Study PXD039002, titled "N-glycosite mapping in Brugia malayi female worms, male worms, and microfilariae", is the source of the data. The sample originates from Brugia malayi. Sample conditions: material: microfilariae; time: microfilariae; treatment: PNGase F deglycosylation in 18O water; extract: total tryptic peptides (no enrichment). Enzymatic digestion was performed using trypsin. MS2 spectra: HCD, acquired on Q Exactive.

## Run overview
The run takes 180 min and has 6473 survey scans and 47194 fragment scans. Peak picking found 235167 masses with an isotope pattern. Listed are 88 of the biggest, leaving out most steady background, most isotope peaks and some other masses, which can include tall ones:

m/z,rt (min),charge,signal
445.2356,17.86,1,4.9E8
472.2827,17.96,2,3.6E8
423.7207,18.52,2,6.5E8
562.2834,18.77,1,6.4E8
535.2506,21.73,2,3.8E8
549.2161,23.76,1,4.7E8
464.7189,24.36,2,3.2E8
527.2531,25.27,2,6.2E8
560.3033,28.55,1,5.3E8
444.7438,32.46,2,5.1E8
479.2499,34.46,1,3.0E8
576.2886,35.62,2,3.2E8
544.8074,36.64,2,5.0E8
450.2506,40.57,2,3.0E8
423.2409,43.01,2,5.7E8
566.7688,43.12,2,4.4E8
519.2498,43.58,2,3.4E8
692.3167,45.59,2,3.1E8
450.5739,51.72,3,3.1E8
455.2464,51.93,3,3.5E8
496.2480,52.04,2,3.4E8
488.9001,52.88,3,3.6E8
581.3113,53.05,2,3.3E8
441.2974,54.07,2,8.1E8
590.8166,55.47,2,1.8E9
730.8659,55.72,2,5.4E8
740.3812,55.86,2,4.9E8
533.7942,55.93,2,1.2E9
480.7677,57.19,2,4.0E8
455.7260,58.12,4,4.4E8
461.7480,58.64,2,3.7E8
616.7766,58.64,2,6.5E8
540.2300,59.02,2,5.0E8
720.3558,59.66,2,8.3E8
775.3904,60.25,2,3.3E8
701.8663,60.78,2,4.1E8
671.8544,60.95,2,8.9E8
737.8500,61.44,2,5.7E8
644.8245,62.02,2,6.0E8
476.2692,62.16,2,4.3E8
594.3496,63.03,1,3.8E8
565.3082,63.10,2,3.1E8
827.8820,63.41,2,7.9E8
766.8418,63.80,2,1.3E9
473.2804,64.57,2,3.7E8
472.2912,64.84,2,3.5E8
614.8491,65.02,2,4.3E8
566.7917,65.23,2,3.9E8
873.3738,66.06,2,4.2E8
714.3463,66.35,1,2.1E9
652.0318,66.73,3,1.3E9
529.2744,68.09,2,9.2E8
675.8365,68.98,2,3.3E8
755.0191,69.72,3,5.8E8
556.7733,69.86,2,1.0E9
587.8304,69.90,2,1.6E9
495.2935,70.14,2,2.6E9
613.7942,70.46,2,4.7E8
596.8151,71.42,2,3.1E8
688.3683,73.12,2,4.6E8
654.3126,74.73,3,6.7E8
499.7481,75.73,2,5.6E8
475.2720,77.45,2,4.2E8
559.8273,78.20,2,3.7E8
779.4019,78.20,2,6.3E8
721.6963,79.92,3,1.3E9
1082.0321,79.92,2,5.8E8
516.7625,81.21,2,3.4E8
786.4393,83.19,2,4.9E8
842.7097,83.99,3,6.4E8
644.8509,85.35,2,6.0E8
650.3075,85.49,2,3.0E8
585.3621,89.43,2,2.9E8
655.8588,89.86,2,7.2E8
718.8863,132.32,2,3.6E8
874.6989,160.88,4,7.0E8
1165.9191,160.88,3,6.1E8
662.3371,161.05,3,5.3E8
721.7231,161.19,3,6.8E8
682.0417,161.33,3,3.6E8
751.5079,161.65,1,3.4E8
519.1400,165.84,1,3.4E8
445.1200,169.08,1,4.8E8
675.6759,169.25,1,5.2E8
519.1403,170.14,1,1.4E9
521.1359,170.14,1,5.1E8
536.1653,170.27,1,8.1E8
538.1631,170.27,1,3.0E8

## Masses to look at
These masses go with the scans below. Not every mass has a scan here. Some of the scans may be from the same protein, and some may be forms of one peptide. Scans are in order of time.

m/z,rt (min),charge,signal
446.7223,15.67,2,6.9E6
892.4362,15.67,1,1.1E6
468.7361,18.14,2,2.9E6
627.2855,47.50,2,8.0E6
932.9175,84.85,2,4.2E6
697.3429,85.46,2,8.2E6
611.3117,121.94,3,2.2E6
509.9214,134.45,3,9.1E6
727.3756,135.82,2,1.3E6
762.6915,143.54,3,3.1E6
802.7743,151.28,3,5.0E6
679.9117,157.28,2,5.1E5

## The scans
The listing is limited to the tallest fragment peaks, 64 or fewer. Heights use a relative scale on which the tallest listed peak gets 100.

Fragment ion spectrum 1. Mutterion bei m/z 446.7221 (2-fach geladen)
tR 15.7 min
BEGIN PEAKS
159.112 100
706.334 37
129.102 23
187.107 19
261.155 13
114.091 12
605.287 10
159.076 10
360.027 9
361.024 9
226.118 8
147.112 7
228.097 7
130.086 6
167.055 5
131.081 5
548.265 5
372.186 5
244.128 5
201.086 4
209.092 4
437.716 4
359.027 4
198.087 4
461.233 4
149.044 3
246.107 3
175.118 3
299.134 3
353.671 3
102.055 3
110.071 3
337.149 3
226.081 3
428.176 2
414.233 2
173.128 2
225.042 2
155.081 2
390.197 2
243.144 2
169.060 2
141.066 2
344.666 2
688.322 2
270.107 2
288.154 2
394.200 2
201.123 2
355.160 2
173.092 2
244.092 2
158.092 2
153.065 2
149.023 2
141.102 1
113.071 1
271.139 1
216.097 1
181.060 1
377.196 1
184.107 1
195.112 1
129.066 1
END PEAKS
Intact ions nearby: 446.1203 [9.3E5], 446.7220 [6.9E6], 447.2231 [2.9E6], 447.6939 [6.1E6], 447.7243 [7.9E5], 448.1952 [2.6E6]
Hits:
* SVTGSAENK (prob. 0.99)
Protein: Transcription factor BTF3 (bma-icd-1, A0A0J9XWM6)
Assigned peaks: 102.055 = immonium E; 129.102 = y(1)-H2O; 130.086 = y(1)-NH3; 131.081 = int. TG-CO; 141.066 = int. TG-H2O; 147.112 = y(1); 159.076 = int. TG; 159.112 = a(2); 173.092 = int. AE-CO; 173.128 = int. VT-CO; 187.107 = b(2); 198.087 = int. GSA-H2O; 201.086 = int. AE; 201.123 = int. VT; 216.097 = int. GSA; 226.081 = int. EN-H2O; 228.097 = int. TGS-H2O; 243.144 = y(2)-H2O; 244.092 = int. EN; 244.128 = y(2)-NH3; 246.107 = int. TGS; 261.155 = y(2); 288.154 = b(3); 344.666 = y(7)-H2O^2; 353.671 = y(7)^2; 372.186 = y(3)-H2O; 390.197 = y(3); 394.200 = y(8)-H2O^2; 437.716 = precursor-H2O^2; 461.233 = y(4); 548.265 = y(5); 605.287 = y(6); 688.322 = y(7)-H2O; 706.334 = y(7)

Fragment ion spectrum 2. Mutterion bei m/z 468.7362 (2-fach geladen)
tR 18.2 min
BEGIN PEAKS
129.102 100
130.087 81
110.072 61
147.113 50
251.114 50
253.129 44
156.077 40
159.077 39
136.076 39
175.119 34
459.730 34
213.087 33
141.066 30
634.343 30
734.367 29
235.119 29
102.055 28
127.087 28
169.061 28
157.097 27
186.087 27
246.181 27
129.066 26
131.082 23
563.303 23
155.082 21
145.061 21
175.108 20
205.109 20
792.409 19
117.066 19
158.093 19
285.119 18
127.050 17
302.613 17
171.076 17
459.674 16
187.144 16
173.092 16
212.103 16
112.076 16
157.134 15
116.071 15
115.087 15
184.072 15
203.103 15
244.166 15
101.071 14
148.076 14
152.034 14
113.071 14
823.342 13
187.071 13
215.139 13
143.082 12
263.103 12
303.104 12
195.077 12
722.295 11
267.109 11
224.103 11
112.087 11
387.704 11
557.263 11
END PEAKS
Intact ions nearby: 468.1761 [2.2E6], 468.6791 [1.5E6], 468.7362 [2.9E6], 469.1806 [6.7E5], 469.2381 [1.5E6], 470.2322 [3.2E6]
Hits:
* GSGTATSEVK (prob. 0.85)
* something unlisted (prob. 0.15)
Protein: Signal recognition particle 54 kDa protein (Bm13763, A0A0K0IYX1)
Assigned peaks: 102.055 = immonium E; 117.066 = a(2); 127.050 = b(2)-H2O; 129.102 = y(1)-H2O; 130.087 = y(1)-NH3; 145.061 = b(2); 147.113 = y(1); 184.072 = b(3)-H2O; 246.181 = y(2); 285.119 = b(4)-H2O; 387.704 = y(8)-H2O^2; 459.730 = precursor-H2O^2; 563.303 = y(5); 634.343 = y(6); 792.409 = y(8)

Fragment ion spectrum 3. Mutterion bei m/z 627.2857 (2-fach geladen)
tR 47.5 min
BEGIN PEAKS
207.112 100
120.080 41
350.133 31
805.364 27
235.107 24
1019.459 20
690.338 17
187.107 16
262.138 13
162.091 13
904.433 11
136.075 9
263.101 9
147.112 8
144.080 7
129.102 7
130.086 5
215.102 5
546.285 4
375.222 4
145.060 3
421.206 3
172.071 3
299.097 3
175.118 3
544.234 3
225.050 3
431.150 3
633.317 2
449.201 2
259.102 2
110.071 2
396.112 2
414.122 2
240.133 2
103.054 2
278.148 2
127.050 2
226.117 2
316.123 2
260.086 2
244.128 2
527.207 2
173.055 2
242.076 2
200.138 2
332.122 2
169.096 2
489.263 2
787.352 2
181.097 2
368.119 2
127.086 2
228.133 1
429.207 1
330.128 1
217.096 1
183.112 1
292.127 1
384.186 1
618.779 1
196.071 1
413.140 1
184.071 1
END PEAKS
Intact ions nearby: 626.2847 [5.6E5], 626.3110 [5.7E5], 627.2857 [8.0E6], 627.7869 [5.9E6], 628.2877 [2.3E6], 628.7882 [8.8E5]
Hits:
* SFDVDGSGNIDK (prob. 0.99)
Protein: Bm5096 (Bm5096, A0A0K0JHI4)
Assigned peaks: 120.080 = immonium F; 127.050 = int. GS-H2O; 129.102 = y(1)-H2O; 130.086 = y(1)-NH3; 145.060 = int. GS; 147.112 = y(1); 172.071 = int. GN; 173.055 = int. DG; 187.107 = int. DV-CO; 200.138 = int. NI-CO; 207.112 = a(2); 215.102 = int. DV; 217.096 = b(2)-H2O; 228.133 = int. NI; 235.107 = b(2); 242.076 = int. DGS-H2O; 244.128 = y(2)-H2O; 259.102 = int. SGN; 260.086 = int. DGS; 262.138 = y(2); 263.101 = int. FD; 316.123 = int. GSGN; 330.128 = int. DVD; 332.122 = b(3)-H2O; 350.133 = b(3); 375.222 = y(3); 421.206 = a(4); 449.201 = b(4); 489.263 = y(4); 546.285 = y(5); 633.317 = y(6); 690.338 = y(7); 787.352 = y(8)-H2O; 805.364 = y(8); 904.433 = y(9); 1019.459 = y(10)

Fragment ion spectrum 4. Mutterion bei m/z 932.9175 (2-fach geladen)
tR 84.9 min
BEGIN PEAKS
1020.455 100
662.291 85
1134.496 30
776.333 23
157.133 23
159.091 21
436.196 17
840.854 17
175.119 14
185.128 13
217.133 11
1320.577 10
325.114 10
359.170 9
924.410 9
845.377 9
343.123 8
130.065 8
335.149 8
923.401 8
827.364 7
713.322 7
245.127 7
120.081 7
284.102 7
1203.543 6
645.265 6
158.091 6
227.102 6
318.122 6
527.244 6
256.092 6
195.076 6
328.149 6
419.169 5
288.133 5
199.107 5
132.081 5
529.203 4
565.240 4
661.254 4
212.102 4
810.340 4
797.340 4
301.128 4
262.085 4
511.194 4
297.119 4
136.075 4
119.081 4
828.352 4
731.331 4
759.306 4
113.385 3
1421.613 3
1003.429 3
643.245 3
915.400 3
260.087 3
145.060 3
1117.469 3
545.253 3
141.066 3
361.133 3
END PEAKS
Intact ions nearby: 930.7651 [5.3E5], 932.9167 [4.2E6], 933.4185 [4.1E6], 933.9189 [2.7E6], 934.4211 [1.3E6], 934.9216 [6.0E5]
Hits:
* ALSN(deam)GTWNPFNPETC(cam)R (prob. 0.95)
Protein: Bm5096 (Bm5096, A0A0K0JHI4)
Assigned peaks: 120.081 = immonium F; 157.133 = a(2); 158.091 = y(1)-NH3; 159.091 = immonium W; 175.119 = y(1); 185.128 = b(2); 199.107 = int. PE-CO; 212.102 = int. NP; 217.133 = int. PF-CO; 227.102 = int. PE; 245.127 = int. PF; 260.087 = int. SN(deam)G; 262.085 = int. TC(cam); 288.133 = int. TW; 301.128 = int. WN; 318.122 = y(2)-NH3; 328.149 = int. PET; 335.149 = y(2); 359.170 = int. NPF; 361.133 = int. SN(deam)GT; 419.169 = y(3)-NH3; 436.196 = y(3); 527.244 = b(6)-H2O; 545.253 = b(6); 565.240 = y(4); 645.265 = y(5)-NH3; 662.291 = y(5); 713.322 = b(7)-H2O; 731.331 = b(7); 759.306 = y(6)-NH3; 776.333 = y(6); 797.340 = y(13)^2; 827.364 = b(8)-H2O; 828.352 = b(8)-NH3; 840.854 = y(14)^2; 845.377 = b(8); 923.401 = y(7); 924.410 = precursor-NH3^2; 1003.429 = y(8)-NH3; 1020.455 = y(8); 1117.469 = y(9)-NH3; 1134.496 = y(9); 1203.543 = b(11); 1320.577 = y(10); 1421.613 = y(11)

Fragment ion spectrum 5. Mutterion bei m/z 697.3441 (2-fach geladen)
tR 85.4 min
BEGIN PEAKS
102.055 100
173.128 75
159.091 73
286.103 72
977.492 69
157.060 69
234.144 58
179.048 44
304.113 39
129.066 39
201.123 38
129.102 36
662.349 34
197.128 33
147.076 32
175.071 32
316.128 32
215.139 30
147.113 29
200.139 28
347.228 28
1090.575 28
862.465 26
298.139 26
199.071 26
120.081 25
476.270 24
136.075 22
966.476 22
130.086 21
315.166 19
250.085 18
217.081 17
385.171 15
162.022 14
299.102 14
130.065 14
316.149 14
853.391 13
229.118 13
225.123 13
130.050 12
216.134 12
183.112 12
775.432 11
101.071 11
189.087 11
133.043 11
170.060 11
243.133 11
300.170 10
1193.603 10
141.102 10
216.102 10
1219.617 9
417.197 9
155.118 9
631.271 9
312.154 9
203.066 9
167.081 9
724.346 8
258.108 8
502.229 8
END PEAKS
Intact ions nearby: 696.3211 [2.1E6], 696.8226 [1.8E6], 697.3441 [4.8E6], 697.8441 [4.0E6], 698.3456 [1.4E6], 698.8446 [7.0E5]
Hits:
* SSEIDSLWEISK (prob. 0.99)
Protein: NADH dehydrogenase [ubiquinone] flavoprotein 1, mitochondrial (Bma-nuo-1, A0A0K0J4J0)
Assigned peaks: 102.055 = immonium E; 129.102 = y(1)-H2O; 130.086 = y(1)-NH3; 147.076 = a(2); 147.113 = y(1); 157.060 = b(2)-H2O; 159.091 = immonium W; 173.128 = int. SL-CO; 175.071 = b(2); 183.112 = int. SL-H2O; 189.087 = int. SE-CO; 199.071 = int. SE-H2O; 201.123 = int. SL; 203.066 = int. DS; 215.139 = int. EI-CO; 216.134 = y(2)-H2O; 217.081 = int. SE; 225.123 = int. EI-H2O; 229.118 = int. ID; 234.144 = y(2); 243.133 = int. EI; 286.103 = b(3)-H2O; 298.139 = int. IDS-H2O; 300.170 = int. LW; 304.113 = b(3); 316.128 = int. WE; 316.149 = int. IDS; 347.228 = y(3); 417.197 = b(4); 476.270 = y(4); 502.229 = int. DSLW; 662.349 = y(5); 775.432 = y(6); 862.465 = y(7); 977.492 = y(8); 1090.575 = y(9); 1219.617 = y(10)

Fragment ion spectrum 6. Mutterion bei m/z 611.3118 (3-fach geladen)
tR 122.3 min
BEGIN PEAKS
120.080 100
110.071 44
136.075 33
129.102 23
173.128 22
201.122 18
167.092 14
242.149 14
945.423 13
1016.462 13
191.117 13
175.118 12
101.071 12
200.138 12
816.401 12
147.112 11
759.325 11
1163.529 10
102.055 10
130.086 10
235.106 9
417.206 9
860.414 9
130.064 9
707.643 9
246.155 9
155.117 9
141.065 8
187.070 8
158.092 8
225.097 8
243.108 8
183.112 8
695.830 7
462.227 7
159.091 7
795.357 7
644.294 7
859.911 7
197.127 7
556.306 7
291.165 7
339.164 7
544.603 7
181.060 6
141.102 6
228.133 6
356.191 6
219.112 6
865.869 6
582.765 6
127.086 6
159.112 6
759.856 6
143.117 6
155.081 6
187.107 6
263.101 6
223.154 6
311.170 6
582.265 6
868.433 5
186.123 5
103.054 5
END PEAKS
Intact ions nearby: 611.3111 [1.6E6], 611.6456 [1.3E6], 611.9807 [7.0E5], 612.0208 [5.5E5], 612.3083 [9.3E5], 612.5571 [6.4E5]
Hits:
* LSLQNIFASVDTDHSGK (prob. 0.99)
Protein: Bm5096 (Bm5096, A0A0K0JHI4)
Assigned peaks: 101.071 = immonium Q; 110.071 = immonium H; 120.080 = immonium F; 129.102 = y(1)-H2O; 130.086 = y(1)-NH3; 147.112 = y(1); 173.128 = a(2); 183.112 = b(2)-H2O; 186.123 = y(2)-H2O; 187.107 = y(2)-NH3; 191.117 = int. FA-CO; 200.138 = int. NI-CO; 201.122 = b(2); 219.112 = int. FA; 225.097 = int. HS; 228.133 = int. NI; 242.149 = int. LQ; 243.108 = int. QN; 291.165 = y(3); 356.191 = int. LQN; 544.603 = y(15)^3; 556.306 = b(5); 582.265 = y(11)^2; 582.765 = y(11)^2 iso1; 644.294 = y(6); 695.830 = y(13)^2; 759.325 = y(7); 759.856 = y(14)^2; 816.401 = y(15)^2; 859.911 = y(16)^2; 860.414 = y(16)^2 iso1; 945.423 = y(9); 1016.462 = y(10); 1163.529 = y(11)

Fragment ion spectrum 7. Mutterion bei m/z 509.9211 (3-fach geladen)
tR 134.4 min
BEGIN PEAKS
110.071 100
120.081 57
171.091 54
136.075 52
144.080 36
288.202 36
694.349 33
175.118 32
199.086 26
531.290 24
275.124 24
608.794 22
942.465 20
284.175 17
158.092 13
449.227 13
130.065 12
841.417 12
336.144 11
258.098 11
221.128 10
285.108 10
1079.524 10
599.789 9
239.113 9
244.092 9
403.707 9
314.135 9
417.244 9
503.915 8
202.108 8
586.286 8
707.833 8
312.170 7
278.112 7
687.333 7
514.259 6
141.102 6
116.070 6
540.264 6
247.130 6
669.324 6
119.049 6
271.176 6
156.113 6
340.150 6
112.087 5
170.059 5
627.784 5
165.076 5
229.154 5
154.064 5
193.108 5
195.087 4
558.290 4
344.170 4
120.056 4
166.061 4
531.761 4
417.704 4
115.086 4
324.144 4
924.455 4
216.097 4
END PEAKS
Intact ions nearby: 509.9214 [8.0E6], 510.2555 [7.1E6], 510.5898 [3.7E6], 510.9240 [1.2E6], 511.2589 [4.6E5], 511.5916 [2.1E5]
Hits: not identified

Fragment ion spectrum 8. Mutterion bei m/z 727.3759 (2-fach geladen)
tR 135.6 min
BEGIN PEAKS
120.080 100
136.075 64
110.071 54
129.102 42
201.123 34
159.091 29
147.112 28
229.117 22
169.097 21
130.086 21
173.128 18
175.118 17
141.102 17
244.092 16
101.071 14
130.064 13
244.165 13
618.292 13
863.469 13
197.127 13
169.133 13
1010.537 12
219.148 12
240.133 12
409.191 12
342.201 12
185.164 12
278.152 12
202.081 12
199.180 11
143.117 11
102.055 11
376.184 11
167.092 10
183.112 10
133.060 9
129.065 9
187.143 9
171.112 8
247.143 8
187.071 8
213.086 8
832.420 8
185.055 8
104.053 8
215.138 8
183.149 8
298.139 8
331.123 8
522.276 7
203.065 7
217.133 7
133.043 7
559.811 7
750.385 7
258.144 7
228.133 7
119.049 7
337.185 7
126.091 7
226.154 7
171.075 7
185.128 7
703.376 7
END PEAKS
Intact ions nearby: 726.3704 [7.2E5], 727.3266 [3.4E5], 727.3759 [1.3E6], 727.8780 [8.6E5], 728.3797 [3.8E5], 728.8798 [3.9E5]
Hits:
* LSDQFIDLLMMK (prob. 0.99)
Protein: Bm5096 (Bm5096, A0A0K0JHI4)
Assigned peaks: 101.071 = immonium Q; 104.053 = immonium M; 120.080 = immonium F; 129.102 = y(1)-H2O; 130.086 = y(1)-NH3; 147.112 = y(1); 173.128 = a(2); 183.112 = b(2)-H2O; 201.123 = b(2); 278.152 = y(2); 298.139 = b(3)-H2O; 331.123 = int. SDQ; 342.201 = int. IDL; 376.184 = int. FID; 409.191 = y(3); 522.276 = y(4); 750.385 = y(6); 863.469 = y(7); 1010.537 = y(8)

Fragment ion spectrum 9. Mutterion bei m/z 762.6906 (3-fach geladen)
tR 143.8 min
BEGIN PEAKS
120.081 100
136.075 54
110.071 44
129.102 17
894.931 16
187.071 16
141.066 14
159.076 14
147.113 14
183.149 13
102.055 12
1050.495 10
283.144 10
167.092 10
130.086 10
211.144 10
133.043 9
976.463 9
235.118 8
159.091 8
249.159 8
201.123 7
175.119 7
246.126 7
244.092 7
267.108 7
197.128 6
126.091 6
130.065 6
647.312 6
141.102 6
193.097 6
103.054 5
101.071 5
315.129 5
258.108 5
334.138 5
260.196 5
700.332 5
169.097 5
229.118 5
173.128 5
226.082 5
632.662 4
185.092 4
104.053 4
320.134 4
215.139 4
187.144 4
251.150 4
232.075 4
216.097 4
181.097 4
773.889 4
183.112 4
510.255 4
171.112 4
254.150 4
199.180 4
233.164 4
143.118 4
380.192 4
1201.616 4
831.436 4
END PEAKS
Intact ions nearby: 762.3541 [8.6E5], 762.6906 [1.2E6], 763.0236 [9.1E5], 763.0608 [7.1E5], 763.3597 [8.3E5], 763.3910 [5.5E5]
Hits:
* GEFYNEAC(cam)ILQEAIHEAYK selected as M+1 (prob. 0.90)
Protein: NADH dehydrogenase [ubiquinone] flavoprotein 1, mitochondrial (Bma-nuo-1, A0A0K0J4J0)
Assigned peaks: 101.071 = immonium Q; 102.055 = immonium E; 110.071 = immonium H; 120.081 = immonium F; 129.102 = y(1)-H2O; 130.086 = y(1)-NH3; 133.043 = immonium C(cam); 136.075 = immonium Y; 147.113 = y(1); 159.076 = a(2); 187.071 = b(2); 216.097 = int. NE-CO; 226.082 = int. NE-H2O; 232.075 = int. AC(cam); 244.092 = int. NE; 251.150 = int. IH; 258.108 = int. QE; 267.108 = int. HE; 315.129 = int. NEA; 334.138 = b(3); 380.192 = int. IHE; 510.255 = y(4); 647.312 = y(5); 700.332 = y(17)^3; 831.436 = y(7); 894.931 = y(15)^2; 976.463 = y(16)^2; 1201.616 = y(10)

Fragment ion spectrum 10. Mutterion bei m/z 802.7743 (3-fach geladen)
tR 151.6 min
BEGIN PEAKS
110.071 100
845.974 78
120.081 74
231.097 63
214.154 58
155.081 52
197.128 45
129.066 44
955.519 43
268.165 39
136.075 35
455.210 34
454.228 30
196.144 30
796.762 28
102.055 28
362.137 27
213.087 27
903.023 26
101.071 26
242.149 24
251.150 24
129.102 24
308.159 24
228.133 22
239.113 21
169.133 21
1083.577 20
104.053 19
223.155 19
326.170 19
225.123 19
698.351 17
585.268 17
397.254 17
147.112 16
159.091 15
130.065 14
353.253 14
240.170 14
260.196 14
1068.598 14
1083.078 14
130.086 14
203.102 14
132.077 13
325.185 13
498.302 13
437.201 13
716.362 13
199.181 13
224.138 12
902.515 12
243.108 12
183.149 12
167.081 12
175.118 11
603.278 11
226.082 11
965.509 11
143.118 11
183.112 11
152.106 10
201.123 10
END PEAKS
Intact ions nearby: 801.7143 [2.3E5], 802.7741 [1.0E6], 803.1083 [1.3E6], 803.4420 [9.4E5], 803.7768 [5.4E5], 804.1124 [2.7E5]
Hits:
* QITEMLPGILNQLGAESLTHLK (prob. 0.90)
Protein: Transcription factor BTF3 (bma-icd-1, A0A0J9XWM6)
Assigned peaks: 101.071 = a(1); 102.055 = immonium E; 104.053 = immonium M; 110.071 = immonium H; 129.066 = int. GA; 129.102 = y(1)-H2O; 130.086 = y(1)-NH3; 147.112 = y(1); 155.081 = int. PG; 183.112 = int. SL-H2O; 201.123 = int. SL; 203.102 = int. TE-CO; 213.087 = int. TE-H2O; 214.154 = a(2); 223.155 = int. HL-CO; 224.138 = b(2)-H2O; 225.123 = b(2)-NH3; 228.133 = int. LN; 231.097 = int. TE; 239.113 = int. TH; 242.149 = b(2); 243.108 = int. NQ; 251.150 = int. HL; 260.196 = y(2); 268.165 = int. LPG; 325.185 = b(3)-H2O; 326.170 = b(3)-NH3; 362.137 = int. TEM; 397.254 = y(3); 454.228 = b(4)-H2O; 455.210 = b(4)-NH3; 498.302 = y(4); 585.268 = b(5)-H2O; 603.278 = b(5); 698.351 = b(6)-H2O; 716.362 = b(6); 796.762 = precursor-H2O^3; 845.974 = y(16)^2; 902.515 = y(17)^2; 955.519 = y(9); 965.509 = b(9)-H2O; 1068.598 = y(10); 1083.078 = y(20)^2; 1083.577 = y(20)^2 iso1

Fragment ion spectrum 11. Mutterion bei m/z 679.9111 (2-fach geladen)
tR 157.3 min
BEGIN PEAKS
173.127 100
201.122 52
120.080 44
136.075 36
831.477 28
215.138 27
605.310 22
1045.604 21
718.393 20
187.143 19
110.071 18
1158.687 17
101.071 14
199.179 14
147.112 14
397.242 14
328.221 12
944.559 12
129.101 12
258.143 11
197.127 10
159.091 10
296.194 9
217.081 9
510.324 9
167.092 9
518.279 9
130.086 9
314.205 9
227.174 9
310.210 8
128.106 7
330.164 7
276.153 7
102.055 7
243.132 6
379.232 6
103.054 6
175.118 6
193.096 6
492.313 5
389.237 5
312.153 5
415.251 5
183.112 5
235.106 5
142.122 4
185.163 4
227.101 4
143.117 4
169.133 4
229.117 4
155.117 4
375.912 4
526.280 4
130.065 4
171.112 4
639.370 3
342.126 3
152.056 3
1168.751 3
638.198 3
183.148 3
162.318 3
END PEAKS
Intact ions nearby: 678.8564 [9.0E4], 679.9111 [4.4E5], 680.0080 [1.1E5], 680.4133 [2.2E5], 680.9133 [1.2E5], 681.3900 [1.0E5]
Hits:
* TVITIILSELEK (prob. 0.99)
Protein: Bm10027, isoform a (Bm10027, A0A1P6BFK3)
Assigned peaks: 102.055 = immonium E; 129.101 = y(1)-H2O; 130.086 = y(1)-NH3; 147.112 = y(1); 173.127 = a(2); 183.112 = b(2)-H2O; 187.143 = int. IT-CO; 197.127 = int. IT-H2O; 199.179 = int. II-CO; 201.122 = b(2); 215.138 = int. IT; 217.081 = int. SE; 227.174 = int. II; 243.132 = int. EL; 258.143 = y(2)-H2O; 276.153 = y(2); 296.194 = b(3)-H2O; 310.210 = int. ITI-H2O; 312.153 = int. LSE-H2O; 314.205 = b(3); 328.221 = int. ITI; 330.164 = int. LSE; 389.237 = y(3); 397.242 = b(4)-H2O; 415.251 = b(4); 510.324 = b(5)-H2O; 518.279 = y(4); 605.310 = y(5); 718.393 = y(6); 831.477 = y(7); 944.559 = y(8); 1045.604 = y(9); 1158.687 = y(10)

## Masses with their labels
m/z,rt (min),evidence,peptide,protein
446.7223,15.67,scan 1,SVTGSAENK,bma-icd-1
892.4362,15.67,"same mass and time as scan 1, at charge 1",SVTGSAENK,bma-icd-1
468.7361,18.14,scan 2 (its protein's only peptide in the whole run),GSGTATSEVK,Signal recognition particle 54 kDa protein (A0A0K0IYX1) (rests on one peptide)
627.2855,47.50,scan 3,SFDVDGSGNIDK,Bm5096 (A0A0K0JHI4)
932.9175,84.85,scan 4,ALSN(deam)GTWNPFNPETC(cam)R,Bm5096 (A0A0K0JHI4)
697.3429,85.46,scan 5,SSEIDSLWEISK,Bma-nuo-1
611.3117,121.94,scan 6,LSLQNIFASVDTDHSGK,Bm5096 (A0A0K0JHI4)
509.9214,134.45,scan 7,unlabelled,-
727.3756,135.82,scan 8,LSDQFIDLLMMK,Bm5096 (A0A0K0JHI4)
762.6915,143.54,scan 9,GEFYNEAC(cam)ILQEAIHEAYK selected as M+1,Bma-nuo-1
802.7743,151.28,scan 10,QITEMLPGILNQLGAESLTHLK,bma-icd-1
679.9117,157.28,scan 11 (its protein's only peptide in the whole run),TVITIILSELEK,"Bm10027, isoform a (A0A1P6BFK3) (rests on one peptide)"

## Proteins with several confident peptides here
- Scans 1 and 10: 2 peptides of Transcription factor BTF3 (bma-icd-1, A0A0J9XWM6). These scans cover residues 87-117 of its 180 residues.
- Scans 3, 4, 6 and 8: 4 peptides of Bm5096 (Bm5096, A0A0K0JHI4). These scans cover residues 6-22, 31-46, 81-92 and 106-117 of its 172 residues.
- Scans 5 and 9: 2 peptides of NADH dehydrogenase [ubiquinone] flavoprotein 1, mitochondrial (Bma-nuo-1, A0A0K0J4J0). These scans cover residues 171-189 and 417-428 of its 481 residues.